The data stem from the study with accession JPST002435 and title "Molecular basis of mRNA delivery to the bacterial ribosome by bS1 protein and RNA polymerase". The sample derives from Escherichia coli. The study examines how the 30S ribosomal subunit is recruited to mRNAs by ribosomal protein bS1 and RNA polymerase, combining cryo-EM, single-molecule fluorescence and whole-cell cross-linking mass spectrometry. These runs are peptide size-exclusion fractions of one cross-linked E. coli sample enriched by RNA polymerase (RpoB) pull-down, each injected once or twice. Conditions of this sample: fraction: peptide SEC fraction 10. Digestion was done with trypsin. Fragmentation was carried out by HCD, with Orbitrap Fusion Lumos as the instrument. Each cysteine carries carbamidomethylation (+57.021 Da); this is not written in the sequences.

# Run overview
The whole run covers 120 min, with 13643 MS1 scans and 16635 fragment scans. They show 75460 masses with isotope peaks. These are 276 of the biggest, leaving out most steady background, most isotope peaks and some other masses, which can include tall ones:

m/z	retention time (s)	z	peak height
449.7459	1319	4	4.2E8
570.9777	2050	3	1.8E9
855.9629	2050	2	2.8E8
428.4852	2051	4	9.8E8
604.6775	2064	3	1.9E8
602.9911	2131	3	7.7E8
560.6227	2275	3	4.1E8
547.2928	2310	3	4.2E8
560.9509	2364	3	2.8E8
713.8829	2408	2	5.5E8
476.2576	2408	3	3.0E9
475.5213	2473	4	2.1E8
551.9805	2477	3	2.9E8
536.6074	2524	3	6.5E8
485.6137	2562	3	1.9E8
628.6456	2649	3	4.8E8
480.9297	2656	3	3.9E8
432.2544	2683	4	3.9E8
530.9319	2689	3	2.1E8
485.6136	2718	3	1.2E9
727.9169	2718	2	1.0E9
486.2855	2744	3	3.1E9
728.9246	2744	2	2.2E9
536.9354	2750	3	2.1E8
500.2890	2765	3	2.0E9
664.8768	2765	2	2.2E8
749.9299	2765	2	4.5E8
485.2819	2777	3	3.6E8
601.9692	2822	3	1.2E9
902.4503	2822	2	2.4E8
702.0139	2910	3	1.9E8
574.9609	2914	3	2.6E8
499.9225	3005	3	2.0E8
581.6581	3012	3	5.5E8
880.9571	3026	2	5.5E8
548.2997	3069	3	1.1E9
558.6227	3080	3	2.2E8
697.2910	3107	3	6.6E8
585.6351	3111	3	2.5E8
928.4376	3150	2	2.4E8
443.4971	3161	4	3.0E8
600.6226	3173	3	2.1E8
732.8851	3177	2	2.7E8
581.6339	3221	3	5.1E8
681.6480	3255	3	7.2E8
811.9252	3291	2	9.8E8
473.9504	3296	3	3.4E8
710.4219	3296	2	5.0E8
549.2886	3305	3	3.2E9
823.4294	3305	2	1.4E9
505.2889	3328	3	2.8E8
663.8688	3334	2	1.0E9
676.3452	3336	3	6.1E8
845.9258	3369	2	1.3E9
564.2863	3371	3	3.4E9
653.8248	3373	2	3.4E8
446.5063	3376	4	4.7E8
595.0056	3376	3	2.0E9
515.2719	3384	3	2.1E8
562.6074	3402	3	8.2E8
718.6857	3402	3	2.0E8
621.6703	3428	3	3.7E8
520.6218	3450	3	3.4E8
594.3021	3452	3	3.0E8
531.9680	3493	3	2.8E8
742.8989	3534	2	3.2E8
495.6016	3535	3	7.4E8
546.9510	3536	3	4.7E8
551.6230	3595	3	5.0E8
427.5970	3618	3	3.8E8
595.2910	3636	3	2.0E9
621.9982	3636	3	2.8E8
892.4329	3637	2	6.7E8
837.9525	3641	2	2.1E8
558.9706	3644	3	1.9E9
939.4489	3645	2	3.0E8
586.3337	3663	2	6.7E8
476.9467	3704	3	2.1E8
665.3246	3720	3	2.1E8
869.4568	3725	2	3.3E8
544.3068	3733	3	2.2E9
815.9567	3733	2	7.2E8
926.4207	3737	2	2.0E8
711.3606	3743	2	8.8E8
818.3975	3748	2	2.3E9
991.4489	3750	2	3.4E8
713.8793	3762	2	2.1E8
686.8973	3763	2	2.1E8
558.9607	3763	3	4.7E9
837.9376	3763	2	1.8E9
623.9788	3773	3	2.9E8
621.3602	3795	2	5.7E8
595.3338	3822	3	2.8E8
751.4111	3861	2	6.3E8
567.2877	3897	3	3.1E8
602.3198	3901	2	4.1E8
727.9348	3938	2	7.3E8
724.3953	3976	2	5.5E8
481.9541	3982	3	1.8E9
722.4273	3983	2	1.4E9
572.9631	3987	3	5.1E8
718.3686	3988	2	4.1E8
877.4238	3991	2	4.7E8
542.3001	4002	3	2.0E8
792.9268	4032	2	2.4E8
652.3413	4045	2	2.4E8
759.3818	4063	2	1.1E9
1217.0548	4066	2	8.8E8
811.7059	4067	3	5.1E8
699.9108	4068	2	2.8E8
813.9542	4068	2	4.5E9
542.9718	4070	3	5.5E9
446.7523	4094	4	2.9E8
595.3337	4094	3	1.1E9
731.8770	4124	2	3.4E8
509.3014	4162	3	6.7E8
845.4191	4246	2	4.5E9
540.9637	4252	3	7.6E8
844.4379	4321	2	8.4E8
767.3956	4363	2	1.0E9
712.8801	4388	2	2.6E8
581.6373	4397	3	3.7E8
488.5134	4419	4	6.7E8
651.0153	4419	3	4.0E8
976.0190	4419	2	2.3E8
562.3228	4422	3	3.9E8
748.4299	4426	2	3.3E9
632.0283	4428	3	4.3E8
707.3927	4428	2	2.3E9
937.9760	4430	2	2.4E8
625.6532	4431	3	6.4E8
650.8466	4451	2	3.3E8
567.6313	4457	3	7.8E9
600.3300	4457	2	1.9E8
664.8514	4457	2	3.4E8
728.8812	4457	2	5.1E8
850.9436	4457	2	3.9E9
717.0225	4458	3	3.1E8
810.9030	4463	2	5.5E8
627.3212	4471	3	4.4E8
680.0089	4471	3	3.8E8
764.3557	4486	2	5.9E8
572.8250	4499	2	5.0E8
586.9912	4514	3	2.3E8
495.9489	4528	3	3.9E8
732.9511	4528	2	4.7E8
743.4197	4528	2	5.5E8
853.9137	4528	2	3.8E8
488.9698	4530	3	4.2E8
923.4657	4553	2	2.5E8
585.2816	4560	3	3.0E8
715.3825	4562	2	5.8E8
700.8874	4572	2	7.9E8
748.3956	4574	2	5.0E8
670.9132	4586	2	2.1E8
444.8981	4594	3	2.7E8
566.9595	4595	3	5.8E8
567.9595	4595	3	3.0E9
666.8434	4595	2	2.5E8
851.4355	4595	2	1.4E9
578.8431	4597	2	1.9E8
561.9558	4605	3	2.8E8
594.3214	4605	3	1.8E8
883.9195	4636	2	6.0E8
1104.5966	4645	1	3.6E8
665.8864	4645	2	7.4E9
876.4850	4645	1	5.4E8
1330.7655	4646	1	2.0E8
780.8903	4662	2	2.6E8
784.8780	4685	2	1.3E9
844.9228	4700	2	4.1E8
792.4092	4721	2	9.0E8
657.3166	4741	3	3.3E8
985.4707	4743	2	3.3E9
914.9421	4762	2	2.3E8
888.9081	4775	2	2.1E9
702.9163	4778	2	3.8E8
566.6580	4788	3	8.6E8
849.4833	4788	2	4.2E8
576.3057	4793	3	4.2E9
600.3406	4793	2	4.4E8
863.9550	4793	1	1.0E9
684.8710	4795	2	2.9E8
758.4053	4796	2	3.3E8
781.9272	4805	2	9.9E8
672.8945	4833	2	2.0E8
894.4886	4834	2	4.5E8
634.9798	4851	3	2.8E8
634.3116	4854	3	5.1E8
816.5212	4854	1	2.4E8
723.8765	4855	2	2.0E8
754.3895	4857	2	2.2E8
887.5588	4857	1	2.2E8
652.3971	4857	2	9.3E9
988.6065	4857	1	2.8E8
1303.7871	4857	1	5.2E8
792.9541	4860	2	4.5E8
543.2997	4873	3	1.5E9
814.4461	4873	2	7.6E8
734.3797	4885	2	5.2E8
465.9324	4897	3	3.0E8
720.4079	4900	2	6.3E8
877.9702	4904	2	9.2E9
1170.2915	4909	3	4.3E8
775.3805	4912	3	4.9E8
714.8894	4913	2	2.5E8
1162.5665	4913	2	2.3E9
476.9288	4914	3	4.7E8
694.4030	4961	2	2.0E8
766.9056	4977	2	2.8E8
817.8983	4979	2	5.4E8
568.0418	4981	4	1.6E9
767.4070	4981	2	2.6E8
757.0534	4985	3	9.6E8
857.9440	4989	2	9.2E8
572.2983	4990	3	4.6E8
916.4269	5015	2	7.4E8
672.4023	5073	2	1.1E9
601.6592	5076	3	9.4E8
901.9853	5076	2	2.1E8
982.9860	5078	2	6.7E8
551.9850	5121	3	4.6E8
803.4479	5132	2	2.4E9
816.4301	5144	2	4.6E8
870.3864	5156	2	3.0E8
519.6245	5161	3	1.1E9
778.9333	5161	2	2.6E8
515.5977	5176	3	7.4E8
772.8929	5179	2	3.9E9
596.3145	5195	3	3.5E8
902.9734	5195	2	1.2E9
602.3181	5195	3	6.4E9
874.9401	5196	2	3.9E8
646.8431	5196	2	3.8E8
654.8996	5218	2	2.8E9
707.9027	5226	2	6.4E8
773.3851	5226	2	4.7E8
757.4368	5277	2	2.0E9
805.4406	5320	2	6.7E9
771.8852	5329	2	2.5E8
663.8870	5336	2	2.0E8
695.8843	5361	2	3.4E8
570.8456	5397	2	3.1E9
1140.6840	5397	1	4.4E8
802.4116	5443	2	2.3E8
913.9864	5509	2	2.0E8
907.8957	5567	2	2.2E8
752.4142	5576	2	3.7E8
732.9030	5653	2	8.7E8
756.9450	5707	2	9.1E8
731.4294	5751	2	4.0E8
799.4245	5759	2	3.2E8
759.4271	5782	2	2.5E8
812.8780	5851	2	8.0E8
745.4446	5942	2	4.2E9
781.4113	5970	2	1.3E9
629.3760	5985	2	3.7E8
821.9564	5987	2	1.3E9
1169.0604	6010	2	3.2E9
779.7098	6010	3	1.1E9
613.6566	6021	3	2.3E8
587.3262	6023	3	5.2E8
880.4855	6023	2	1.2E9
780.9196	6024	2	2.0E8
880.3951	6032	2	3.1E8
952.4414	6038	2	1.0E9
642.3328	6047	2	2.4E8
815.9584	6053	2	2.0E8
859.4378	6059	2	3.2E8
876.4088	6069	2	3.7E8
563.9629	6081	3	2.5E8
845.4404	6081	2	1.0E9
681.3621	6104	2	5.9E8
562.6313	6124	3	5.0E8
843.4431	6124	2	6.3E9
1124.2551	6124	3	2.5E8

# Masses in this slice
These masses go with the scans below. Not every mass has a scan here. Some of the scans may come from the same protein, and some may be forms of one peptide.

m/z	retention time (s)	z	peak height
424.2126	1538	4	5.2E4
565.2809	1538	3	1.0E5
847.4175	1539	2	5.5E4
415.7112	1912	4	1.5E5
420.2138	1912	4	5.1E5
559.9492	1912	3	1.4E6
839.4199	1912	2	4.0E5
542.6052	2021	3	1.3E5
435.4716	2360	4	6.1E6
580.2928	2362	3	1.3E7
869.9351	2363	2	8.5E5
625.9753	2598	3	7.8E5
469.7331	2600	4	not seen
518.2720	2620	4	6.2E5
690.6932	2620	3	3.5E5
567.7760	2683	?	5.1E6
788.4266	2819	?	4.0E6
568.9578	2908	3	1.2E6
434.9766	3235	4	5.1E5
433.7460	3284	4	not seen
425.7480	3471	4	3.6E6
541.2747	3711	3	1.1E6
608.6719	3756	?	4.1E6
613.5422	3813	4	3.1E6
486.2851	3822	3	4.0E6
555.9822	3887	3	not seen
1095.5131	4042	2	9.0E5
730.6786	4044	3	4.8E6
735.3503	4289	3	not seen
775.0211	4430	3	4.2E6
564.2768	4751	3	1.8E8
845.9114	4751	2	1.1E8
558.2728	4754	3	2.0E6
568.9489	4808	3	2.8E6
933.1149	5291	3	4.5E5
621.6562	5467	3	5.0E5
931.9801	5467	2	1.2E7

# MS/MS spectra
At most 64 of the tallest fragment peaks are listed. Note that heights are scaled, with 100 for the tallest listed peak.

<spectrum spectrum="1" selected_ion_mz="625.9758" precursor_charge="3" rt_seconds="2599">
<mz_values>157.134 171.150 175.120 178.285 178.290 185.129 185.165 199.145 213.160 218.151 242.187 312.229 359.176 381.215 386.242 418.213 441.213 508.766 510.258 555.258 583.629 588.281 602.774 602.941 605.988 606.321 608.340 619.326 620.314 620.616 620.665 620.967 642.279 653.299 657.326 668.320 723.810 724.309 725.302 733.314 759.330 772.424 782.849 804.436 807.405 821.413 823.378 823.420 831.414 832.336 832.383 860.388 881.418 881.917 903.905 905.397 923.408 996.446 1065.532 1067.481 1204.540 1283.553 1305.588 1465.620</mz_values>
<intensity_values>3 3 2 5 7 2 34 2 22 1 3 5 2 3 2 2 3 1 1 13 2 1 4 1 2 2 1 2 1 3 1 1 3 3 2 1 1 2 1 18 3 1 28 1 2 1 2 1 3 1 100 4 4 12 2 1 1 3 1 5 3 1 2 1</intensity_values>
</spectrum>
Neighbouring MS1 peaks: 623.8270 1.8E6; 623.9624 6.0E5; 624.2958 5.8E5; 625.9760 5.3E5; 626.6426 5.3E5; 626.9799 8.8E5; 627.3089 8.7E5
Call: LVVVCTHADSHFEYAK
Probability: 99%
Annotation: [(832.38, "y14²⁺"), (185.17, "a2"), (782.85, "y13²⁺"), (213.16, "b2"), (733.31, "y12²⁺"), (555.26, "y14³⁺"), (881.92, "y15²⁺"), (312.23, "b3"), (1067.48, "y9"), (602.77, "y10²⁺"), (881.42, "y7"), (1204.54, "y10"), (171.15, "internal VV-CO"), (381.22, "y3"), (653.30, "y11²⁺"), (441.21, "y7²⁺"), (996.45, "y8"), (199.15, "internal VV"), (823.38, "y14-H2O²⁺"), (657.33, "y5"), (359.18, "internal VVC"), (1305.59, "y11"), (724.31, "y12-H2O²⁺"), (218.15, "y2"), (1465.62, "y12"), (510.26, "y4"), (588.28, "y15³⁺")]

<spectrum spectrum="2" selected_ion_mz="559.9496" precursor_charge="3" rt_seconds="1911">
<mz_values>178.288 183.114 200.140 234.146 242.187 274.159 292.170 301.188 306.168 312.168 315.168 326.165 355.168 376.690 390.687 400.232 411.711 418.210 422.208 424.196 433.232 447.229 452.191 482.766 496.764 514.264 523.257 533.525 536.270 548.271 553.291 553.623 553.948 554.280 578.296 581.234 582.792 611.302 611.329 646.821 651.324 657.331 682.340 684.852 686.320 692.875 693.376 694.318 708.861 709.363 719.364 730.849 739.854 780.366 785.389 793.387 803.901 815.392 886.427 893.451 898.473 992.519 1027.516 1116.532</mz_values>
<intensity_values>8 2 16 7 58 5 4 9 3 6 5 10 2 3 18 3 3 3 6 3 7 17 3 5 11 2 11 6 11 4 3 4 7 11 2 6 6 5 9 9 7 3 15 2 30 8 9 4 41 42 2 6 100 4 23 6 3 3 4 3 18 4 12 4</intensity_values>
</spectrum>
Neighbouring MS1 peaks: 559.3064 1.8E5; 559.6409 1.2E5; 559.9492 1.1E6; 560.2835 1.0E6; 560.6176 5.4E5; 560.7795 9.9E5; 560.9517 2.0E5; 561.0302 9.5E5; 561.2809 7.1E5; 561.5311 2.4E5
Call: AKDAAGHELVYTGMSK
Probability: 99%
Annotation: [(739.85, "y14²⁺"), (686.32, "y6"), (785.39, "y7"), (898.47, "y8"), (390.69, "b8²⁺"), (447.23, "b9²⁺"), (200.14, "b2"), (682.34, "y13²⁺"), (1027.52, "y9"), (496.76, "b10²⁺"), (536.27, "y15³⁺"), (523.26, "y5"), (554.28, "precursor-NH3³⁺"), (326.17, "b7²⁺"), (646.82, "y12²⁺"), (553.95, "precursor-H2O³⁺"), (234.15, "y2"), (651.32, "b7"), (422.21, "y4"), (730.85, "y14-H2O²⁺"), (582.79, "y10²⁺"), (315.17, "b3"), (611.30, "y11²⁺"), (780.37, "b8"), (992.52, "b10"), (803.90, "y15²⁺"), (657.33, "b13²⁺"), (893.45, "b9"), (578.30, "b11²⁺"), (183.11, "b2-NH3"), (514.26, "b6")]

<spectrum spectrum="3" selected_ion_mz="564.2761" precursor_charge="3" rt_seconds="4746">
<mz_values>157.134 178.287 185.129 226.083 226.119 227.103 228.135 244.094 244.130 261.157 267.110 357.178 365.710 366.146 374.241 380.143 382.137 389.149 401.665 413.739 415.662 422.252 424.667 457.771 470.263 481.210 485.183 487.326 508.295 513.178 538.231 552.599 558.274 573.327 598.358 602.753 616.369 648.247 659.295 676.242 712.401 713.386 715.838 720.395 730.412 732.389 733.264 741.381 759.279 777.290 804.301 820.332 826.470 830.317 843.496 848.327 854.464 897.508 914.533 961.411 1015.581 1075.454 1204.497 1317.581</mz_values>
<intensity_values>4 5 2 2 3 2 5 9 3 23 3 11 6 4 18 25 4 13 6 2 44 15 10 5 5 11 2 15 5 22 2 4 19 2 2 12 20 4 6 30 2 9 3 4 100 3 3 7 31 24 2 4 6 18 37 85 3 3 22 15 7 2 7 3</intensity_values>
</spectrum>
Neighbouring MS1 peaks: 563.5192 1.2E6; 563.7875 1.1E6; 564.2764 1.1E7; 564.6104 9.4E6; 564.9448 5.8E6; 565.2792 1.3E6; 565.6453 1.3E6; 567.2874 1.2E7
Call: HEDMYTAINELINK
Probability: 99%
Annotation: [(730.41, "y6"), (848.33, "b7"), (415.66, "b7-H2O²⁺"), (843.50, "y7"), (759.28, "b6-H2O"), (676.24, "b5"), (380.14, "b6-H2O²⁺"), (777.29, "b6"), (261.16, "y2"), (513.18, "b4"), (914.53, "y8"), (616.37, "y5"), (558.27, "precursor-H2O³⁺"), (830.32, "b7-H2O"), (374.24, "y3"), (487.33, "y4"), (422.25, "y7²⁺"), (961.41, "b8"), (389.15, "b6²⁺"), (602.75, "b10²⁺"), (481.21, "b8²⁺"), (357.18, "internal INE"), (424.67, "b7²⁺"), (244.09, "internal NE"), (713.39, "y6-NH3"), (1015.58, "y9"), (1204.50, "b10"), (659.30, "b11²⁺"), (826.47, "y7-NH3"), (365.71, "y6²⁺"), (228.14, "internal IN"), (470.26, "internal INEL"), (457.77, "y8²⁺"), (508.30, "y9²⁺"), (382.14, "b3"), (648.25, "a5"), (157.13, "internal AI-CO"), (820.33, "a7"), (244.13, "y2-NH3"), (267.11, "b2"), (897.51, "y8-NH3"), (1317.58, "b11"), (715.84, "b12²⁺"), (538.23, "b9²⁺"), (413.74, "y7-NH3²⁺"), (185.13, "internal AI"), (712.40, "y6-H2O"), (1075.45, "b9"), (485.18, "a4"), (598.36, "y5-H2O"), (226.08, "internal NE-H2O")]

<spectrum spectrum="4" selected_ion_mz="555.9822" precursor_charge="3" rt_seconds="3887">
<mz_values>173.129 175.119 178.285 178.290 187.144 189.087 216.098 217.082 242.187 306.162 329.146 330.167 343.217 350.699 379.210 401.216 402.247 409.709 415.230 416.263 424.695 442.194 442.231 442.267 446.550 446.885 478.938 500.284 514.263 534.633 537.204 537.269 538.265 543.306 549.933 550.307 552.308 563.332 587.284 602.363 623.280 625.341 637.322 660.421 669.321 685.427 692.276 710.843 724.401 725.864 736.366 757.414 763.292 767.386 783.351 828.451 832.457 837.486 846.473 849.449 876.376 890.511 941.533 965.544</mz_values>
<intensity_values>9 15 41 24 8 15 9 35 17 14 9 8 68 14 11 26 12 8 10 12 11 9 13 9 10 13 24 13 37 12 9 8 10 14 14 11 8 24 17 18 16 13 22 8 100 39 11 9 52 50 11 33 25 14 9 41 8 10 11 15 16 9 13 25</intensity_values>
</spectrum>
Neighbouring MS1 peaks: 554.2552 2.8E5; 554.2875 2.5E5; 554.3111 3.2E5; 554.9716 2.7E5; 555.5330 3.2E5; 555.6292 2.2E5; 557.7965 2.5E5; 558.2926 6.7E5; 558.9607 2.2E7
Call: REDIPLLAGHFLQR isolated at M+1
Probability: 99%
Annotation: [(724.40, "b6"), (828.45, "y7"), (514.26, "b4"), (757.41, "y6"), (965.54, "b9"), (563.33, "y4"), (175.12, "y1"), (306.16, "b5²⁺"), (350.70, "y5²⁺"), (941.53, "y8"), (625.34, "b11²⁺"), (416.26, "y3"), (379.21, "y6²⁺"), (837.49, "b7"), (890.51, "b8-H2O")]

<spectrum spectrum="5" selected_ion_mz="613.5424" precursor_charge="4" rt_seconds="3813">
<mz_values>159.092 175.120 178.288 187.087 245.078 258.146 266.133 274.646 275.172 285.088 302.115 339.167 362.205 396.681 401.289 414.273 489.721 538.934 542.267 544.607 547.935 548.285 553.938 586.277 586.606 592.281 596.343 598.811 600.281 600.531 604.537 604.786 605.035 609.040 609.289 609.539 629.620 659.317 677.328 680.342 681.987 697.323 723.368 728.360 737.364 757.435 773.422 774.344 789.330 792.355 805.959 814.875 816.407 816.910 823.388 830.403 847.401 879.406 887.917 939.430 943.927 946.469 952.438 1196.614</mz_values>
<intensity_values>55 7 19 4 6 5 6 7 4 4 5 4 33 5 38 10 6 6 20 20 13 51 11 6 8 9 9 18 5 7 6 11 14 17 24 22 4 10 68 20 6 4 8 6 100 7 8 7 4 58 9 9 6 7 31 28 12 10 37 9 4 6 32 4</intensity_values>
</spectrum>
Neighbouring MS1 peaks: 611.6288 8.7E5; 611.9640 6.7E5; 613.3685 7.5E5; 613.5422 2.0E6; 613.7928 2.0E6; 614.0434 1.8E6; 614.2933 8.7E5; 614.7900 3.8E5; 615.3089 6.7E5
Call: KTAICGTDVHIYNWDEWSQK
Probability: 99%
Annotation: [(737.36, "b13²⁺"), (677.33, "y5"), (792.36, "y6"), (159.09, "immonium W"), (548.29, "y4"), (887.92, "b15²⁺"), (362.21, "y3"), (952.44, "b16²⁺"), (830.40, "b14²⁺"), (609.29, "precursor-NH3⁴⁺"), (609.54, "precursor-NH3⁴⁺ isotope"), (542.27, "b10²⁺"), (680.34, "b12²⁺"), (598.81, "b11²⁺"), (609.04, "precursor-H2O⁴⁺"), (847.40, "b8"), (553.94, "b14³⁺"), (414.27, "b4"), (879.41, "b15-NH3²⁺"), (659.32, "y5-H2O"), (939.43, "y15²⁺"), (592.28, "b15³⁺"), (774.34, "y6-H2O"), (274.65, "y4²⁺"), (245.08, "internal DE"), (266.13, "y4-NH3²⁺"), (489.72, "y7²⁺"), (728.36, "b13-H2O²⁺"), (946.47, "b9"), (396.68, "y6²⁺"), (302.12, "internal WD"), (258.15, "y2-NH3"), (697.32, "b17³⁺"), (943.93, "b16-NH3²⁺"), (339.17, "y5²⁺"), (275.17, "y2"), (1196.61, "b11")]

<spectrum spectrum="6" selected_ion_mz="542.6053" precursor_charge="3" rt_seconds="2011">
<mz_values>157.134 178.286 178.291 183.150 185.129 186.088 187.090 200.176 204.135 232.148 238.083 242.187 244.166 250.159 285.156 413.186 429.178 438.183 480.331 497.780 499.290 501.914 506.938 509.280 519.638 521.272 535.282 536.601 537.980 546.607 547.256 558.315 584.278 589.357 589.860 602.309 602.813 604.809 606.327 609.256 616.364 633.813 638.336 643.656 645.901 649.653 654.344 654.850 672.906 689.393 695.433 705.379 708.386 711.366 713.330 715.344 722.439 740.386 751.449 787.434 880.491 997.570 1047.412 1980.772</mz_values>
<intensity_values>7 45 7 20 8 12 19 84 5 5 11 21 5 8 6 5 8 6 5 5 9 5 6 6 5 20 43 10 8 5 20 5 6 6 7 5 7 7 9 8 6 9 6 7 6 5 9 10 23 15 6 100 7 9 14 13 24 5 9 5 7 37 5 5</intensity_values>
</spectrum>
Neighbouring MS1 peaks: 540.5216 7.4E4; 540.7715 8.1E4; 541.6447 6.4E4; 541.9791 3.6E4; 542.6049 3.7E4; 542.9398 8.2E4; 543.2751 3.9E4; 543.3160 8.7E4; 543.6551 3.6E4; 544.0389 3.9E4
Call: RIPIVGDEHADM[+15.9949]EK
Probability: 90%
Annotation: [(521.27, "precursor-CH4SO³⁺"), (536.60, "precursor-H2O³⁺"), (751.45, "b7"), (609.26, "y5"), (429.18, "y7-H2O²⁺"), (880.49, "b8"), (509.28, "b9²⁺"), (438.18, "y7²⁺"), (480.33, "b4"), (1047.41, "y9"), (602.31, "b11²⁺")]

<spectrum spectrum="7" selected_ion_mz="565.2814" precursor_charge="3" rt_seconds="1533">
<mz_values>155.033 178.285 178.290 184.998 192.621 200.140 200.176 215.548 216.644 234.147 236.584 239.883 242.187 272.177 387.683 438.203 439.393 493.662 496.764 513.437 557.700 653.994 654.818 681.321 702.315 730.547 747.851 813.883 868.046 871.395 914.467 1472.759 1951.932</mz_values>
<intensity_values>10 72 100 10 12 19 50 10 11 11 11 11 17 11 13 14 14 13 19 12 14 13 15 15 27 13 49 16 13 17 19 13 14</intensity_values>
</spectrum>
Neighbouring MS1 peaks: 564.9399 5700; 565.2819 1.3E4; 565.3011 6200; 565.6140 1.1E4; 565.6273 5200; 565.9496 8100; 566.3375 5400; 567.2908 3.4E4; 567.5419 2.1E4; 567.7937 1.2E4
Relative to scan 2, the neutral mass is about 16.00 Da heavier. Recurring here: scan 2's b2, b10²⁺ and y2. Shifted by that mass, divided by the ion's charge: scan 2's y4 to 438.20, y6 to 702.32, y8 to 914.47, y12²⁺ to 654.82, y14²⁺ to 747.85.
Call: AKDAAGHELVYTGM[+15.9949]SK
Probability: 90%
Annotation: [(747.85, "y14²⁺"), (702.32, "y6"), (200.14, "b2"), (496.76, "b10²⁺"), (914.47, "y8"), (654.82, "y12²⁺"), (438.20, "y4"), (234.15, "y2")]

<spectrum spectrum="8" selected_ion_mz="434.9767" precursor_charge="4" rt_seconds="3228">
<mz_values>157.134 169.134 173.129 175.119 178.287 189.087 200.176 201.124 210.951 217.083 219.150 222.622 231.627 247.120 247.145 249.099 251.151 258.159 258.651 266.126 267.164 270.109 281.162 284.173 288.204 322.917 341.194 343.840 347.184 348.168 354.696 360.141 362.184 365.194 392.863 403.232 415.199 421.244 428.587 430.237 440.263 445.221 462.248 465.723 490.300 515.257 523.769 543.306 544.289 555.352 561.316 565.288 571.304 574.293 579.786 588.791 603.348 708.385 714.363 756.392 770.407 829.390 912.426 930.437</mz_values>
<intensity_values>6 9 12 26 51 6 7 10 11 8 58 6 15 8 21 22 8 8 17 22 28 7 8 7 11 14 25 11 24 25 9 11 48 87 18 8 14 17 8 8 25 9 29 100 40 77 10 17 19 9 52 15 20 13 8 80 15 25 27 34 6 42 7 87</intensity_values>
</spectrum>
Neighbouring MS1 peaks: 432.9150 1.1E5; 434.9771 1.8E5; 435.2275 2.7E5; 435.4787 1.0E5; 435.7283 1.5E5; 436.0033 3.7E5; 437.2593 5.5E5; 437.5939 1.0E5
Call: QHVPVFVTDE[+14.0157]MVGHK
Probability: 90%
Annotation: [(465.72, "y8²⁺"), (365.19, "b3"), (930.44, "y8"), (588.79, "y10²⁺"), (515.26, "y9²⁺"), (219.15, "internal VF-CO"), (561.32, "b5"), (829.39, "y7"), (462.25, "b4"), (714.36, "y6"), (348.17, "b3-NH3"), (341.19, "y3"), (708.39, "b6"), (440.26, "y4"), (347.18, "b3-H2O"), (266.13, "b2"), (249.10, "b2-NH3"), (247.15, "internal VF"), (571.30, "y5"), (544.29, "b5-NH3"), (392.86, "y10³⁺"), (543.31, "b5-H2O"), (231.63, "b4²⁺"), (415.20, "y7²⁺"), (173.13, "internal VT-CO"), (343.84, "y9³⁺"), (360.14, "internal TDE[+14.0157]"), (201.12, "internal VT"), (445.22, "b4-NH3"), (354.70, "b6²⁺"), (579.79, "y10-H2O²⁺"), (217.08, "internal TD"), (281.16, "b5²⁺"), (912.43, "y8-H2O"), (284.17, "y2"), (189.09, "internal TD-CO"), (222.62, "b4-H2O²⁺")]

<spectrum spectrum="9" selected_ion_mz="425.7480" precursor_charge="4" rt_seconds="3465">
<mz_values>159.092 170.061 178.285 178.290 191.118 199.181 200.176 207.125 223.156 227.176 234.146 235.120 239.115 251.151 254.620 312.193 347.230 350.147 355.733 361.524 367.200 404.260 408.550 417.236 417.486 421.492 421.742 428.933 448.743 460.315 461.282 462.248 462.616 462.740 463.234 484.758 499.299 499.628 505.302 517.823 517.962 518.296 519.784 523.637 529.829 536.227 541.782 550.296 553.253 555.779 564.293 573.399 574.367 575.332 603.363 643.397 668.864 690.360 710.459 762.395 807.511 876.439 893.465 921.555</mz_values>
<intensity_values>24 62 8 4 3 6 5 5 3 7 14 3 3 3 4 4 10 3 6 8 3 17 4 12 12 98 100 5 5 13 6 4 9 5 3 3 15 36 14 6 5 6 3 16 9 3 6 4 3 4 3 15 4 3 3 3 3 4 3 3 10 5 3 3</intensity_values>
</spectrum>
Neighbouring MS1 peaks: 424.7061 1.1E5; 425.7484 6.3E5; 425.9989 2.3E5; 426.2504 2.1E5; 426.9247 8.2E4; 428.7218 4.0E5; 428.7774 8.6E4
Call: WQTHLINPHIILSK
Probability: 99%
Annotation: [(421.74, "precursor-NH3⁴⁺ isotope"), (421.49, "precursor-NH3⁴⁺"), (159.09, "immonium W"), (404.26, "y7²⁺"), (573.40, "y5"), (505.30, "y13³⁺"), (234.15, "y2"), (460.32, "y4"), (807.51, "y7"), (347.23, "y3"), (462.62, "y12³⁺"), (227.18, "internal LI"), (199.18, "internal LI-CO"), (355.73, "y6²⁺"), (461.28, "y8²⁺"), (517.82, "y9²⁺"), (207.13, "internal PH-CO"), (428.93, "y11³⁺"), (876.44, "b7-NH3"), (574.37, "y10²⁺"), (555.78, "b9-NH3²⁺"), (462.25, "internal INPH"), (710.46, "y6"), (536.23, "b4-NH3"), (553.25, "b4"), (893.47, "b7"), (668.86, "b11-NH3²⁺"), (921.56, "y8"), (239.12, "internal TH"), (223.16, "internal HL-CO"), (564.29, "b9²⁺"), (251.15, "internal HL"), (762.40, "b6-NH3"), (235.12, "internal PH")]

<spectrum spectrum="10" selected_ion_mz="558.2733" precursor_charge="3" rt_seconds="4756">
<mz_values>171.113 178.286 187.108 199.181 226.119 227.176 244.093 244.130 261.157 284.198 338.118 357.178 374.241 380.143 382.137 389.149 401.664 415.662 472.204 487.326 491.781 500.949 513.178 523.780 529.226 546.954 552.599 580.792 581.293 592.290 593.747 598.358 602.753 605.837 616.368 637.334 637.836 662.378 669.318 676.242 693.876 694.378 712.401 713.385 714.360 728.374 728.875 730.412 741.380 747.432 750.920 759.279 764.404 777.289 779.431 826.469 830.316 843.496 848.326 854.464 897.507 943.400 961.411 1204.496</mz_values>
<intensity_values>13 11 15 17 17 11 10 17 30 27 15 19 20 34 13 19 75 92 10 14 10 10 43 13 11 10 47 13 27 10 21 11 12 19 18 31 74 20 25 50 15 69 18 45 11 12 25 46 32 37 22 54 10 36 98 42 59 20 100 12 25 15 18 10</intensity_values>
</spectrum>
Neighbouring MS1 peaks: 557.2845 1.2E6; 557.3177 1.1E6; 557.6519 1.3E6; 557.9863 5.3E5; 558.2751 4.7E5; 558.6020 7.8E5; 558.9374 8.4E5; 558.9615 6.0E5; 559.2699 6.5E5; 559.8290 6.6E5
Call: unassigned

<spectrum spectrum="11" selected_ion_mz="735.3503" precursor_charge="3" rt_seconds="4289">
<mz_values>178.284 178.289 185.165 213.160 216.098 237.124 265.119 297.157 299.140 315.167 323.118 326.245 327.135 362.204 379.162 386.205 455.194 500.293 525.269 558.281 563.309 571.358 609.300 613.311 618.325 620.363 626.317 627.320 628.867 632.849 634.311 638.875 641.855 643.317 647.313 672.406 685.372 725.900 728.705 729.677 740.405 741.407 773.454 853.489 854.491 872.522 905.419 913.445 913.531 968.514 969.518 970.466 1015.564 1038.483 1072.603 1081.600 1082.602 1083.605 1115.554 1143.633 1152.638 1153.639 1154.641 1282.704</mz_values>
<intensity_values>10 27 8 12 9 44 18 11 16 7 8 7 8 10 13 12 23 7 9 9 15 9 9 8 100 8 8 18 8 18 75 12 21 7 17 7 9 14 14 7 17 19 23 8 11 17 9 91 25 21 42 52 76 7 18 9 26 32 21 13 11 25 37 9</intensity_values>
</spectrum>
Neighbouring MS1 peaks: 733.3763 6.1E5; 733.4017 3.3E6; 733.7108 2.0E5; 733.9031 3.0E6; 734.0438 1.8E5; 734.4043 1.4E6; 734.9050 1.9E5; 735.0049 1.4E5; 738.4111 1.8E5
Call: TYNPQDIEQPLYEHWE[+14.0157]K
Probability: 35%
Annotation: [(913.45, "y14²⁺"), (970.47, "y15²⁺"), (237.12, "a2"), (1115.55, "y8"), (265.12, "b2"), (647.31, "y15³⁺"), (379.16, "b3"), (609.30, "y14³⁺"), (905.42, "y6"), (558.28, "y8²⁺"), (613.31, "y4"), (729.68, "precursor-NH3³⁺")]

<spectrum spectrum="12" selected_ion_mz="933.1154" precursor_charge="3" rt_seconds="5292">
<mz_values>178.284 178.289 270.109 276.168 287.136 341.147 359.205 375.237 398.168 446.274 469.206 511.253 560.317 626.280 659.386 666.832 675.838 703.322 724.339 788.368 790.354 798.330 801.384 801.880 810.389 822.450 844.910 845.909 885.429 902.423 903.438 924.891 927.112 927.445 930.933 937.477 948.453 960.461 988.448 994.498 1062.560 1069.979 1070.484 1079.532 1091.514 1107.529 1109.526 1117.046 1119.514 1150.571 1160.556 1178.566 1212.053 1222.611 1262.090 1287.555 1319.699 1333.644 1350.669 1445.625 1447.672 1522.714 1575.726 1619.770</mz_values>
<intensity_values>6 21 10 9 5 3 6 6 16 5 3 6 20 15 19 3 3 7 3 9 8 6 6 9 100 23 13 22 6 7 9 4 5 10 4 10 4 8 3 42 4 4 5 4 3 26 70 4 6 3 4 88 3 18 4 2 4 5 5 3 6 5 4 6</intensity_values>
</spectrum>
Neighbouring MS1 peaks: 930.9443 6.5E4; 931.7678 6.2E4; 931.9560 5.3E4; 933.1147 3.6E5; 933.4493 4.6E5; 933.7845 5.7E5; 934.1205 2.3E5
Call: FDGFVHSIGFAPGDQLDGDYVNAVTR
Probability: 99%
Annotation: [(810.39, "y15²⁺"), (1178.57, "b11"), (1109.53, "y10"), (994.50, "y9"), (1107.53, "b10"), (822.45, "y7"), (845.91, "y16²⁺"), (560.32, "y5"), (659.39, "y6"), (1222.61, "y11"), (398.17, "internal PGDQ"), (626.28, "internal PGDQLD"), (844.91, "b16²⁺"), (270.11, "internal PGD"), (927.45, "precursor-NH3³⁺"), (937.48, "y8"), (276.17, "y2"), (903.44, "b8"), (788.37, "b15²⁺"), (801.88, "y15-NH3²⁺"), (960.46, "b9"), (790.35, "b7"), (902.42, "b17²⁺"), (703.32, "b6"), (1447.67, "b14"), (511.25, "internal PGDQL"), (1619.77, "y15"), (1119.51, "b21²⁺"), (375.24, "y3"), (801.38, "y15-H2O²⁺"), (885.43, "b8-H2O"), (1070.48, "b20²⁺ isotope"), (927.11, "precursor-H2O³⁺"), (1333.64, "y12-NH3"), (446.27, "y4"), (1522.71, "y14"), (1350.67, "y12"), (930.93, "b18²⁺"), (1079.53, "a10"), (1575.73, "b15"), (1160.56, "b11-H2O"), (1069.98, "b20²⁺"), (341.15, "internal APGD"), (988.45, "b19²⁺"), (1150.57, "a11"), (1091.51, "y10-H2O"), (1212.05, "b23²⁺"), (675.84, "y12²⁺"), (724.34, "b14²⁺")]

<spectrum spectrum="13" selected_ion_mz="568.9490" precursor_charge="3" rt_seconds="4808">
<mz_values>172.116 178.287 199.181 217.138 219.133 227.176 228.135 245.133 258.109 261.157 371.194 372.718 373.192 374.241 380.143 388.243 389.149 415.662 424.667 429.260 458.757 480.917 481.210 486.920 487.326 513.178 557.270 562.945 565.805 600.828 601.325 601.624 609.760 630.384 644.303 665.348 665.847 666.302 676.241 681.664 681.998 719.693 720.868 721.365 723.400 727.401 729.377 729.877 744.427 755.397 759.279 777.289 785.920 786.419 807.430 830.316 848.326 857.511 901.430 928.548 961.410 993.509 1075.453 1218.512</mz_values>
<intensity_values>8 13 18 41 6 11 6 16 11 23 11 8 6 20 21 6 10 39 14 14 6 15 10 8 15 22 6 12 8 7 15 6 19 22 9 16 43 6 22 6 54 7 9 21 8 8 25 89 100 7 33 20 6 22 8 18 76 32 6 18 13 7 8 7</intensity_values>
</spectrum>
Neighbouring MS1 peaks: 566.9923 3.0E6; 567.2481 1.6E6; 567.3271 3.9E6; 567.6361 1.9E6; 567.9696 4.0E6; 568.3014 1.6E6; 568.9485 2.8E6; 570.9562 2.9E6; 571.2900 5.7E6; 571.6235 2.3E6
Relative to scan 3, the neutral mass is about 14.02 Da heavier. Shared peaks include scan 3's b7, b7²⁺, b8, b8²⁺, b9, y2, y3 and y4. Shifted by that mass, divided by the ion's charge: that scan's b10 to 1218.51, b10²⁺ to 609.76, b11²⁺ to 666.30, y5 to 630.38, y6 to 744.43.
Call: HEDMYTAINE[+14.0157]LINK
Probability: 90%
Annotation: [(744.43, "y6"), (848.33, "b7"), (415.66, "b7-H2O²⁺"), (759.28, "b6-H2O"), (857.51, "y7"), (261.16, "y2"), (676.24, "b5"), (513.18, "b4"), (630.38, "y5"), (380.14, "b6-H2O²⁺"), (374.24, "y3"), (777.29, "b6"), (609.76, "b10²⁺"), (830.32, "b7-H2O"), (928.55, "y8"), (199.18, "internal LI-CO"), (487.33, "y4"), (429.26, "y7²⁺"), (424.67, "b7²⁺"), (961.41, "b8"), (562.95, "precursor-H2O³⁺"), (227.18, "internal LI"), (371.19, "internal INE[+14.0157]"), (258.11, "internal NE[+14.0157]"), (481.21, "b8²⁺"), (389.15, "b6²⁺"), (1075.45, "b9"), (727.40, "y6-NH3"), (372.72, "y6²⁺"), (1218.51, "b10"), (666.30, "b11²⁺"), (228.14, "internal IN")]

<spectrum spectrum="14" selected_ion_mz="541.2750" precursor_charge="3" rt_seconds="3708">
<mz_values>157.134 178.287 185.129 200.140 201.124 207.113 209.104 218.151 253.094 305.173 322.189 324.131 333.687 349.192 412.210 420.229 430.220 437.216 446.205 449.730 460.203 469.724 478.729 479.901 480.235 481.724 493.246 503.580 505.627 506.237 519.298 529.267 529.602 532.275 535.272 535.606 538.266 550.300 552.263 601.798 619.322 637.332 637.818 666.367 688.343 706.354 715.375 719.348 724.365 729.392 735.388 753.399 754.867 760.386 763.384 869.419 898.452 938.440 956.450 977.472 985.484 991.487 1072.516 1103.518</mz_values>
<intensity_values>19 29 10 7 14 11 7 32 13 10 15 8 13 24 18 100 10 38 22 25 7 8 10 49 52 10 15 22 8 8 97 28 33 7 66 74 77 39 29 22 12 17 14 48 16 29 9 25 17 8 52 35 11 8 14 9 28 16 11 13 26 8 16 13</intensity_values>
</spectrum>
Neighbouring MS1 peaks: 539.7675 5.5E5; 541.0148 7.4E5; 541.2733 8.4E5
Call: IAHDISSYS[-18.0106]FVAMAK
Probability: 65%
Other candidates: IAHDISS[-18.0106]YSFVAMAK (prob. 15%)
Annotation under the best match: [(420.23, "y4"), (519.30, "y5"), (535.61, "precursor-H2O³⁺ isotope"), (535.27, "precursor-H2O³⁺"), (480.24, "y13³⁺ isotope"), (735.39, "y7"), (479.90, "y13³⁺"), (666.37, "y6"), (550.30, "b5"), (437.22, "b4"), (218.15, "y2"), (706.35, "b7-H2O"), (552.26, "b10²⁺"), (898.45, "y8"), (985.48, "y9"), (719.35, "y13²⁺"), (449.73, "y8²⁺"), (349.19, "y3"), (601.80, "b11²⁺"), (503.58, "y14³⁺"), (157.13, "a2"), (637.33, "b6"), (724.37, "b7"), (938.44, "b9-H2O"), (1072.52, "y10"), (493.25, "y9²⁺"), (322.19, "b3"), (201.12, "y2-NH3"), (1103.52, "b10"), (253.09, "internal HD"), (333.69, "y6²⁺"), (619.32, "b6-H2O"), (956.45, "b9"), (754.87, "y14²⁺"), (185.13, "b2"), (478.73, "b9²⁺"), (869.42, "b8-H2O"), (324.13, "internal AHD"), (469.72, "b9-H2O²⁺"), (200.14, "y2-H2O"), (209.10, "internal AH")]

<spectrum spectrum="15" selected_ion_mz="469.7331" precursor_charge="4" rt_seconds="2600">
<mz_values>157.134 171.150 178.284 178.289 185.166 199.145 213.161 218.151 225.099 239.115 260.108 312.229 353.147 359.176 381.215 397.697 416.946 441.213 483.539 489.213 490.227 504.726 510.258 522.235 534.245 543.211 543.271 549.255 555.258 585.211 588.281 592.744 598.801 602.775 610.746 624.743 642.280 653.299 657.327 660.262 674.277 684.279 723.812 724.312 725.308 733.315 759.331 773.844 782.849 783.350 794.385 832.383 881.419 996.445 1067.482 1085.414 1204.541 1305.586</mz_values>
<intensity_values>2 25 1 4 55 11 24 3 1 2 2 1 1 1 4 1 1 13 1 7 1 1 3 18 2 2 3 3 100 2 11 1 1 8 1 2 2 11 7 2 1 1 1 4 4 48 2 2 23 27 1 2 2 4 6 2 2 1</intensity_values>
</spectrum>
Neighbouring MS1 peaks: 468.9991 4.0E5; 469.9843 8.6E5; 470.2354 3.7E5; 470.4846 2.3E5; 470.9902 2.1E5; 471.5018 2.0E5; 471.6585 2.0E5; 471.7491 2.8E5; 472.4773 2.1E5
Same neutral mass as scan 1, at another charge and at about the same time. Recurring here: scan 1's y10²⁺, y11, y11²⁺, y12²⁺, y13²⁺, y14²⁺, y14³⁺ and y15³⁺.
Call: LVVVCTHADSHFEYAK
Probability: 99%
Annotation: [(555.26, "y14³⁺"), (185.17, "a2"), (733.32, "y12²⁺"), (783.35, "y13²⁺ isotope"), (171.15, "internal VV-CO"), (213.16, "b2"), (782.85, "y13²⁺"), (522.24, "y13³⁺"), (441.21, "y7²⁺"), (199.15, "internal VV"), (588.28, "y15³⁺"), (653.30, "y11²⁺"), (602.78, "y10²⁺"), (489.21, "y12³⁺"), (657.33, "y5"), (1067.48, "y9"), (996.45, "y8"), (381.22, "y3"), (724.31, "y12-H2O²⁺"), (218.15, "y2"), (510.26, "y4"), (832.38, "y14²⁺"), (534.25, "y9²⁺"), (881.42, "y7"), (1204.54, "y10"), (239.12, "internal TH"), (773.84, "y13-H2O²⁺"), (260.11, "internal VC"), (397.70, "y6²⁺"), (225.10, "internal SH"), (359.18, "internal VVC"), (312.23, "b3"), (794.39, "y6"), (1305.59, "y11")]

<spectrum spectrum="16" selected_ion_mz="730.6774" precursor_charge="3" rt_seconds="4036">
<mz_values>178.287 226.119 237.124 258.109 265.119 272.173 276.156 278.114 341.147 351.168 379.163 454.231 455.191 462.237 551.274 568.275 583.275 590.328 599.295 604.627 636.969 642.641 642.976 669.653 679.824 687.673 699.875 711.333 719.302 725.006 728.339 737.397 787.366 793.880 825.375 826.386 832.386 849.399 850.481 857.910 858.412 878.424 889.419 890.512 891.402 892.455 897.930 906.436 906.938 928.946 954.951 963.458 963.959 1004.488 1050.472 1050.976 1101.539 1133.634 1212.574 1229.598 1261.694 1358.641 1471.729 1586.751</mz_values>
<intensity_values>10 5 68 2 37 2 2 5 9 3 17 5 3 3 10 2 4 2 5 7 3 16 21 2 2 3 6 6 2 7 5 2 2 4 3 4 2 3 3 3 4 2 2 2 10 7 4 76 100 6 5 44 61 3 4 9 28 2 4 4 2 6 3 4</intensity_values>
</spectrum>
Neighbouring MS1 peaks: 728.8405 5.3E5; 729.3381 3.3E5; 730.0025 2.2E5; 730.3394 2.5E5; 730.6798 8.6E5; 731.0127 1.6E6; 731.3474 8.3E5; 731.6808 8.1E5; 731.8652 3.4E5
Call: TYNPQDIEQPLYEHWEK
Probability: 99%
Annotation: [(906.94, "y14²⁺ isotope"), (906.44, "y14²⁺"), (237.12, "a2"), (963.96, "y15²⁺ isotope"), (963.46, "y15²⁺"), (265.12, "b2"), (1101.54, "y8"), (642.98, "y15³⁺ isotope"), (379.16, "b3"), (642.64, "y15³⁺"), (551.27, "y8²⁺"), (891.40, "y6"), (341.15, "internal PQD"), (725.01, "precursor-NH3³⁺"), (604.63, "y14³⁺"), (1358.64, "y10"), (711.33, "internal PQDIEQ"), (278.11, "internal YN"), (954.95, "y15-NH3²⁺"), (226.12, "internal PQ"), (454.23, "internal PQDI"), (728.34, "y5"), (599.30, "y4"), (897.93, "y14-NH3²⁺"), (1586.75, "y12"), (858.41, "y13²⁺ isotope"), (583.28, "internal PQDIE"), (1212.57, "y9-NH3"), (826.39, "internal PLYEHW"), (1229.60, "y9"), (793.88, "y12²⁺"), (849.40, "y13-NH3²⁺"), (462.24, "y3"), (455.19, "internal NPQD"), (1004.49, "y7"), (1471.73, "y11"), (857.91, "y13²⁺"), (351.17, "a3"), (679.82, "y10²⁺"), (276.16, "y2"), (719.30, "b6"), (832.39, "b7"), (258.11, "internal EQ")]

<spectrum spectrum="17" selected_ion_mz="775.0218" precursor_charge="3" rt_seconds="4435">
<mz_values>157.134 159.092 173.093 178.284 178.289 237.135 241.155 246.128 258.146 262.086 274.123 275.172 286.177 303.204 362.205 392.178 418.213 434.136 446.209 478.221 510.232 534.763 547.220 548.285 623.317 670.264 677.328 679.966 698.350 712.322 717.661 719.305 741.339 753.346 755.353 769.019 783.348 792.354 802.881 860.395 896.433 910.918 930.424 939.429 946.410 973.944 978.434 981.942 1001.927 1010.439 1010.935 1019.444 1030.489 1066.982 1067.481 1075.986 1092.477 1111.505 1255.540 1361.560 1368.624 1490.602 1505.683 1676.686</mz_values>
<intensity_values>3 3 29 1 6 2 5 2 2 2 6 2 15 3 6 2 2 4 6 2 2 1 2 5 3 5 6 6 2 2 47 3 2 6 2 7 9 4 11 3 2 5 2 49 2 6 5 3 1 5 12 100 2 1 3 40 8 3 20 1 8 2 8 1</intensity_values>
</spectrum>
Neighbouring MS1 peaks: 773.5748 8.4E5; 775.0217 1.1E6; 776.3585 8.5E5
Compared with scan 5, the neutral mass is about 128.10 Da lighter. The peaks in common include scan 5's y2, y3, y4, y5, y6 and y15²⁺. Moved by the same mass, divided by the ion's charge: that scan's b4 to 286.18 (b3 here), b8 to 719.31 (b7 here), b10²⁺ to 478.22 (b9²⁺ here), b11²⁺ to 534.76 (b10²⁺ here).
Call: TAICGTDVHIYNWDEWSQK
Probability: 99%
Annotation: [(1019.44, "y16²⁺"), (939.43, "y15²⁺"), (717.66, "y17³⁺"), (1075.99, "y17²⁺"), (173.09, "b2"), (1255.54, "y9"), (286.18, "b3"), (1010.94, "y16-NH3²⁺"), (802.88, "y12²⁺"), (1092.48, "y8"), (1368.62, "y10"), (1505.68, "y11"), (769.02, "precursor-H2O³⁺"), (677.33, "y5"), (274.12, "internal IC"), (362.21, "y3"), (446.21, "b4"), (679.97, "y16³⁺"), (753.35, "y11²⁺"), (1010.44, "y16-H2O²⁺"), (978.43, "y7"), (910.92, "y14²⁺"), (548.29, "y4"), (434.14, "internal CGTD"), (792.35, "y6"), (159.09, "immonium W"), (1067.48, "y17-NH3²⁺"), (860.40, "y13²⁺"), (1111.51, "y18²⁺"), (719.31, "b7"), (930.42, "y15-H2O²⁺"), (237.14, "internal VH"), (741.34, "y18³⁺"), (478.22, "b9²⁺"), (418.21, "a4"), (275.17, "y2"), (258.15, "y2-NH3"), (246.13, "internal IC-CO"), (534.76, "b10²⁺"), (1066.98, "y17-H2O²⁺")]

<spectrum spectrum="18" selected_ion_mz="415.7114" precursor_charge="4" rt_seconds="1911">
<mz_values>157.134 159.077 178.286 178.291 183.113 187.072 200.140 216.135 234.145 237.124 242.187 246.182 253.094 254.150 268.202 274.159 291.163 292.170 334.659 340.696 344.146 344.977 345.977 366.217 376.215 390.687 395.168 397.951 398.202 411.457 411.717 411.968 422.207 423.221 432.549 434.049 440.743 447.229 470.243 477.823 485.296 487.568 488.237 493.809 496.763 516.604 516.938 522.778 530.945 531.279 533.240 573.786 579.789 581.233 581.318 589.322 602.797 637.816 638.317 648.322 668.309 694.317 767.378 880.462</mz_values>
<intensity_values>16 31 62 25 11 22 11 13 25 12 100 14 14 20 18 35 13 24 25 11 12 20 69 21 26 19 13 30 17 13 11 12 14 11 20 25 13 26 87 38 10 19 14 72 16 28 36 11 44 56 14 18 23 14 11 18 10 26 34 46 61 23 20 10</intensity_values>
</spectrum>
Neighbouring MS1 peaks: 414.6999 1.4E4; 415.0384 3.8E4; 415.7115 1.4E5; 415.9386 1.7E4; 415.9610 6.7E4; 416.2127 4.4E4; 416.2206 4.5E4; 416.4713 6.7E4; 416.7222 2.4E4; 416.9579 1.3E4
Relative to scan 2, the neutral mass is about 18.01 Da lighter. The peaks in common include scan 2's b2, b8²⁺, b9²⁺, b10²⁺, y2 and y4. Moved by the same mass, divided by the ion's charge: that scan's b13²⁺ to 648.32, y6 to 668.31, y7 to 767.38, y8 to 880.46, y10²⁺ to 573.79.
Call: AKDAAGHELVYT[-18.0106]GMSK
Probability: 85%
Annotation: [(668.31, "y6"), (648.32, "b13²⁺"), (638.32, "y12²⁺ isotope"), (397.95, "y15⁴⁺"), (637.82, "y12²⁺"), (447.23, "b9²⁺"), (234.15, "y2"), (334.66, "y6²⁺"), (767.38, "y7"), (432.55, "b13³⁺"), (390.69, "b8²⁺"), (487.57, "y14³⁺"), (573.79, "y10²⁺"), (398.20, "y15⁴⁺ isotope"), (496.76, "b10²⁺"), (422.21, "y4"), (216.14, "y2-H2O"), (395.17, "internal AGHE"), (411.46, "precursor-NH3⁴⁺"), (183.11, "b2-NH3"), (200.14, "b2"), (880.46, "y8")]

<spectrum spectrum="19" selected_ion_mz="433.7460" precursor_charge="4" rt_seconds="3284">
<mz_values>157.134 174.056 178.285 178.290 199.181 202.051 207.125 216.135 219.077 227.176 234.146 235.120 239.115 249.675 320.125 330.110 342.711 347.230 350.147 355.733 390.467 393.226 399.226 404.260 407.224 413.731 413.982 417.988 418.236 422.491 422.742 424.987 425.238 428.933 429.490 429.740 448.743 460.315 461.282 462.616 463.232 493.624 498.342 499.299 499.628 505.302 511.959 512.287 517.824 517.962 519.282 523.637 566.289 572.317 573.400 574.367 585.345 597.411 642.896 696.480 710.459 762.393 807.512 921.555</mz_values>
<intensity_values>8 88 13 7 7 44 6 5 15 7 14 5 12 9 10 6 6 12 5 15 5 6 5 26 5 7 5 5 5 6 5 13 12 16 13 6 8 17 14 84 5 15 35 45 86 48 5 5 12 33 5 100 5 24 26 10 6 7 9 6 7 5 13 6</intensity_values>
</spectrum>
Compared with scan 9, this peptide measures about 31.99 Da heavier. Recurring here: that scan's y7²⁺, y8, y8²⁺, y9²⁺, y10²⁺, y11³⁺, y12³⁺ and y13³⁺.
Call: W[+31.9898]QTHLINPHIILSK
Probability: 90%
Annotation: [(462.62, "y12³⁺"), (505.30, "y13³⁺"), (573.40, "y5"), (404.26, "y7²⁺"), (460.32, "y4"), (428.93, "y11³⁺"), (355.73, "y6²⁺"), (461.28, "y8²⁺"), (234.15, "y2"), (429.49, "precursor-NH3⁴⁺"), (807.51, "y7"), (347.23, "y3"), (517.82, "y9²⁺"), (574.37, "y10²⁺"), (642.90, "y11²⁺"), (710.46, "y6"), (429.74, "precursor-NH3⁴⁺ isotope"), (330.11, "b2-NH3"), (921.56, "y8"), (463.23, "b7²⁺"), (216.14, "y2-H2O")]

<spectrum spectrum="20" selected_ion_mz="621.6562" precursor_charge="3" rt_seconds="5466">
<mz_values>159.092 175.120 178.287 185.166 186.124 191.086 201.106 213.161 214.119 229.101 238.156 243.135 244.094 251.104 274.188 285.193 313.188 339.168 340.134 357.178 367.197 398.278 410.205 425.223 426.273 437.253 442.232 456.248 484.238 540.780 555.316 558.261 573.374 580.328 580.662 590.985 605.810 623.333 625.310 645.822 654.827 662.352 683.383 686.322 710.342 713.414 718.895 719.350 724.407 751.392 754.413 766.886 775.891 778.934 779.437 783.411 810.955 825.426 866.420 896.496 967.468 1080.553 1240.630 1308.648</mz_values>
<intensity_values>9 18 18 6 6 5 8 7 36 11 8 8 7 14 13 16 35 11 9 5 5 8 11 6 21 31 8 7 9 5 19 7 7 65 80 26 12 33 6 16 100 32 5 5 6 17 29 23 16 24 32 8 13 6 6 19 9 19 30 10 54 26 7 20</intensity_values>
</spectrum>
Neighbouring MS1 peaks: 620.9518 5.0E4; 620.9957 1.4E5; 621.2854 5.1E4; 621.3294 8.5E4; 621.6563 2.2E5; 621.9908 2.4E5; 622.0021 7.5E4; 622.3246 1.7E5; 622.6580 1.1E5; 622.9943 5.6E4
Call: GGVVIEPMLTDQWYVR
Probability: 99%
Annotation: [(654.83, "y10²⁺"), (967.47, "y7"), (214.12, "b3"), (313.19, "b4"), (623.33, "y4"), (437.25, "y3"), (866.42, "y6"), (1080.55, "y8"), (751.39, "y5"), (719.35, "y11²⁺"), (426.27, "b5"), (1308.65, "y10"), (825.43, "y13²⁺"), (783.41, "b8"), (555.32, "b6"), (175.12, "y1"), (285.19, "a4"), (645.82, "y10-H2O²⁺"), (775.89, "y12²⁺"), (274.19, "y2"), (229.10, "internal PM"), (896.50, "b9"), (159.09, "immonium W"), (484.24, "y7²⁺"), (201.11, "internal PM-CO"), (243.14, "internal IE"), (398.28, "a5"), (766.89, "y12-H2O²⁺"), (213.16, "internal VI"), (558.26, "internal PMLTD"), (1240.63, "b12"), (244.09, "internal DQ"), (186.12, "a3"), (710.34, "y11-H2O²⁺"), (185.17, "internal VI-CO"), (540.78, "y8²⁺"), (686.32, "internal PMLTDQ")]

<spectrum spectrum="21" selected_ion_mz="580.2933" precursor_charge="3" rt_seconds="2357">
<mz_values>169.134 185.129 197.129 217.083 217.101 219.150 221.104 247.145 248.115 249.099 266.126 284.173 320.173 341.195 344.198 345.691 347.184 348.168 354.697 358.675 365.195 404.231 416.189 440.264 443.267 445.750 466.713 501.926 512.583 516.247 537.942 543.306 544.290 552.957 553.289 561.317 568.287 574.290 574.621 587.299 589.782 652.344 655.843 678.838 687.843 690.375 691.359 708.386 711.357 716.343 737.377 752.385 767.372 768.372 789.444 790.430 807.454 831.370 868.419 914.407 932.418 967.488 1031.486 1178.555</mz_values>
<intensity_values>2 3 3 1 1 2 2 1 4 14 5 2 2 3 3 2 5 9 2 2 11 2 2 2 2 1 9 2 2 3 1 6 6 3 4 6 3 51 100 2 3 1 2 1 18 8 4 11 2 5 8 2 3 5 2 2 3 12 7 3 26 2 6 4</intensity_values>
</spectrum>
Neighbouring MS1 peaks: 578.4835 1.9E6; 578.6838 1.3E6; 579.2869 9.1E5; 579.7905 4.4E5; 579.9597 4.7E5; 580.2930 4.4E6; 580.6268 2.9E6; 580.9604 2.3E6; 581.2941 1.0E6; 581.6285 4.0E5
Compared with scan 8, the neutral mass is about 1.98 Da heavier. Recurring here: that scan's b2, b3, b5, b6, b6²⁺, y2, y3 and y4. Moved by the same mass, divided by the ion's charge: scan 8's y6 to 716.34, y7 to 831.37, y7²⁺ to 416.19, y8 to 932.42, y8²⁺ to 466.71.
Call: QHVPVFVTDEM[+15.9949]VGHK
Probability: 99%
Annotation: [(574.62, "precursor-NH3³⁺"), (574.29, "precursor-H2O³⁺"), (932.42, "y8"), (687.84, "y12²⁺"), (249.10, "b2-NH3"), (831.37, "y7"), (708.39, "b6"), (365.20, "b3"), (466.71, "y8²⁺"), (348.17, "b3-NH3"), (737.38, "y13²⁺"), (690.38, "b6-H2O"), (868.42, "y8-CH4SO"), (1031.49, "y9"), (561.32, "b5"), (543.31, "b5-H2O"), (544.29, "b5-NH3"), (266.13, "b2"), (716.34, "y6"), (347.18, "b3-H2O"), (248.12, "b2-H2O"), (691.36, "b6-NH3"), (1178.56, "y10"), (341.20, "y3"), (807.45, "b7"), (516.25, "y9²⁺"), (344.20, "internal PVF"), (767.37, "y7-CH4SO"), (914.41, "y8-H2O"), (197.13, "internal VP"), (589.78, "y10²⁺"), (587.30, "y5"), (789.44, "b7-H2O"), (440.26, "y4"), (169.13, "internal VP-CO"), (219.15, "internal VF-CO"), (443.27, "internal VPVF"), (404.23, "b7²⁺"), (967.49, "y9-CH4SO"), (354.70, "b6²⁺"), (284.17, "y2"), (416.19, "y7²⁺"), (358.68, "y6²⁺"), (655.84, "y12-CH4SO²⁺"), (345.69, "b6-H2O²⁺"), (790.43, "b7-NH3"), (445.75, "b8-H2O²⁺"), (678.84, "y12-H2O²⁺"), (652.34, "y6-CH4SO"), (217.08, "internal TD"), (247.15, "internal VF")]

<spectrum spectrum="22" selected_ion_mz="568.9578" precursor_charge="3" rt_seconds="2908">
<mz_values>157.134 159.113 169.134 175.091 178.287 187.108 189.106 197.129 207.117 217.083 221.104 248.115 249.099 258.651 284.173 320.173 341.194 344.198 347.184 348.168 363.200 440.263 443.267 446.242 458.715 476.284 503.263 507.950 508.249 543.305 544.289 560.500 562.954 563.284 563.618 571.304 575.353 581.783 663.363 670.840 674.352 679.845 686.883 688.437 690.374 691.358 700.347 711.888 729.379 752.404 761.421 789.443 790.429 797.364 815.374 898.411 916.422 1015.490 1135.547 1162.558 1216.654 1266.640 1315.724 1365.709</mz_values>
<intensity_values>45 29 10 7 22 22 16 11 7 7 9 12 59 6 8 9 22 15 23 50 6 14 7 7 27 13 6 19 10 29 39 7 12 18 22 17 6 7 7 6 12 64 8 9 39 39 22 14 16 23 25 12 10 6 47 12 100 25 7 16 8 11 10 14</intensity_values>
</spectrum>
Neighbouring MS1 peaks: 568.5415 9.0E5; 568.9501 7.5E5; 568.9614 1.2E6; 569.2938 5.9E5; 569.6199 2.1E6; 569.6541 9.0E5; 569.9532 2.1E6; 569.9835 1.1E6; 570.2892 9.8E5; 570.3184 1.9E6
Call: none found

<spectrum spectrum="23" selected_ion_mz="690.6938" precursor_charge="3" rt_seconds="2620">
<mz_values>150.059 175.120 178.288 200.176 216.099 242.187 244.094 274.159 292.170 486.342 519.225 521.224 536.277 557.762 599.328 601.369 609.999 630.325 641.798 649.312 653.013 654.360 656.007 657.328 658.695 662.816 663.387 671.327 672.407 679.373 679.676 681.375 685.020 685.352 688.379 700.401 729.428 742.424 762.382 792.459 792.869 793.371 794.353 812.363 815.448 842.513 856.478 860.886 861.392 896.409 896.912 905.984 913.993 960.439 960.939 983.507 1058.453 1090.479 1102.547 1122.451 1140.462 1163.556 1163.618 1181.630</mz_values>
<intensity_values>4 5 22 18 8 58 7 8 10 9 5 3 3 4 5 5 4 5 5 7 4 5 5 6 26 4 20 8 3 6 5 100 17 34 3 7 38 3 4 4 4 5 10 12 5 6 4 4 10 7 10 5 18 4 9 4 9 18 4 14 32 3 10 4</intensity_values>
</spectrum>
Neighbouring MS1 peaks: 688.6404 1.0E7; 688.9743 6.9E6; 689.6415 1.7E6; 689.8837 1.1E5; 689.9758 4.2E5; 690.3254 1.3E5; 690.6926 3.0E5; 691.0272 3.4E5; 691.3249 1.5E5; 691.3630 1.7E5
Call: NEDEVRKENNLGADVVLR
Probability: 99%
Annotation: [(729.43, "y7"), (685.35, "precursor-NH3³⁺ isotope"), (913.99, "y16²⁺"), (685.02, "precursor-NH3³⁺"), (486.34, "y4"), (671.33, "b11²⁺"), (216.10, "a2"), (244.09, "b2"), (842.51, "y8"), (601.37, "y5"), (793.37, "b14²⁺ isotope"), (175.12, "y1"), (557.76, "b9²⁺"), (662.82, "b11-NH3²⁺"), (792.87, "b14²⁺"), (1181.63, "y11-H2O"), (856.48, "y15²⁺"), (672.41, "y6"), (742.42, "y13²⁺")]

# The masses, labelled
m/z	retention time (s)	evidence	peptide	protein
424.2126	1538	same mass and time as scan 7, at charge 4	AKDAAGHELVYTGM[+15.9949]SK	leuS
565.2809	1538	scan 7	AKDAAGHELVYTGM[+15.9949]SK	leuS
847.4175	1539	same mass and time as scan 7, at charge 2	AKDAAGHELVYTGM[+15.9949]SK	leuS
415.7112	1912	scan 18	AKDAAGHELVYT[-18.0106]GMSK	leuS
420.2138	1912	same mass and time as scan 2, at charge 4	AKDAAGHELVYTGMSK	leuS
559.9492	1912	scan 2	AKDAAGHELVYTGMSK	leuS
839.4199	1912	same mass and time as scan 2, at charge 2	AKDAAGHELVYTGMSK	leuS
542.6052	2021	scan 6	RIPIVGDEHADM[+15.9949]EK	valS
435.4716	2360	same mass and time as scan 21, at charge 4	QHVPVFVTDEM[+15.9949]VGHK	rpsS
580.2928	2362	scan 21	QHVPVFVTDEM[+15.9949]VGHK	rpsS
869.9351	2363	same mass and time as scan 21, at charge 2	QHVPVFVTDEM[+15.9949]VGHK	rpsS
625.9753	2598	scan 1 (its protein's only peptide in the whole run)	LVVVCTHADSHFEYAK	yhhX (rests on one peptide)
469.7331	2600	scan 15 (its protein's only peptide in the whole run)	LVVVCTHADSHFEYAK	yhhX (rests on one peptide)
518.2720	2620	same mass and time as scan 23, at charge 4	NEDEVRKENNLGADVVLR	valS
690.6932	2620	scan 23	NEDEVRKENNLGADVVLR	valS
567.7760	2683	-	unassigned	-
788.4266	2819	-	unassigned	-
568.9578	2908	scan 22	unassigned	-
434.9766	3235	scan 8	QHVPVFVTDE[+14.0157]MVGHK	rpsS
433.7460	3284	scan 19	W[+31.9898]QTHLINPHIILSK	yfiA
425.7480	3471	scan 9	WQTHLINPHIILSK	yfiA
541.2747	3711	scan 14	IAHDISSYS[-18.0106]FVAMAK (uncertain)	fabI, if the peptide is right
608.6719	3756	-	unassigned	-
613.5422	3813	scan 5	KTAICGTDVHIYNWDEWSQK	tdh
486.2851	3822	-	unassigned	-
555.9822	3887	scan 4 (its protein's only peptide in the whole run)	REDIPLLAGHFLQR isolated at M+1	zraR (rests on one peptide)
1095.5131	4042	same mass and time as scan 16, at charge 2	TYNPQDIEQPLYEHWEK	valS
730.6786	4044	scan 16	TYNPQDIEQPLYEHWEK	valS
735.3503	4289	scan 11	TYNPQDIEQPLYEHWE[+14.0157]K (only a guess)	valS, if the peptide is right
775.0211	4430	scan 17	TAICGTDVHIYNWDEWSQK	tdh
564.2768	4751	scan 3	HEDMYTAINELINK	yfiA
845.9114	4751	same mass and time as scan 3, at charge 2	HEDMYTAINELINK	yfiA
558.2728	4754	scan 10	unassigned	-
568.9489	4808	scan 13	HEDMYTAINE[+14.0157]LINK	yfiA
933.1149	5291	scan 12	FDGFVHSIGFAPGDQLDGDYVNAVTR	fabI
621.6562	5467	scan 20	GGVVIEPMLTDQWYVR	valS
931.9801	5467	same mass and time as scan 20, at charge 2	GGVVIEPMLTDQWYVR	valS

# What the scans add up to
- Scans 3, 9, 13 and 19: 2 peptides of Ribosome-associated factor Y (yfiA, P0AD51). These scans cover residues 30-43 and 67-80 of its 113 residues.
- Scans 5 and 17: 2 peptides of L-threonine 3-dehydrogenase (tdh, Q8XEJ1). These scans cover residues 34-53 of its 341 residues.
- Scans 6, 16, 20 and 23: 4 peptides of Valine--tRNA ligase (valS, P07118). These scans cover residues 4-20, 258-271, 370-385 and 450-467 of its 951 residues. Scan 11 may belong here too.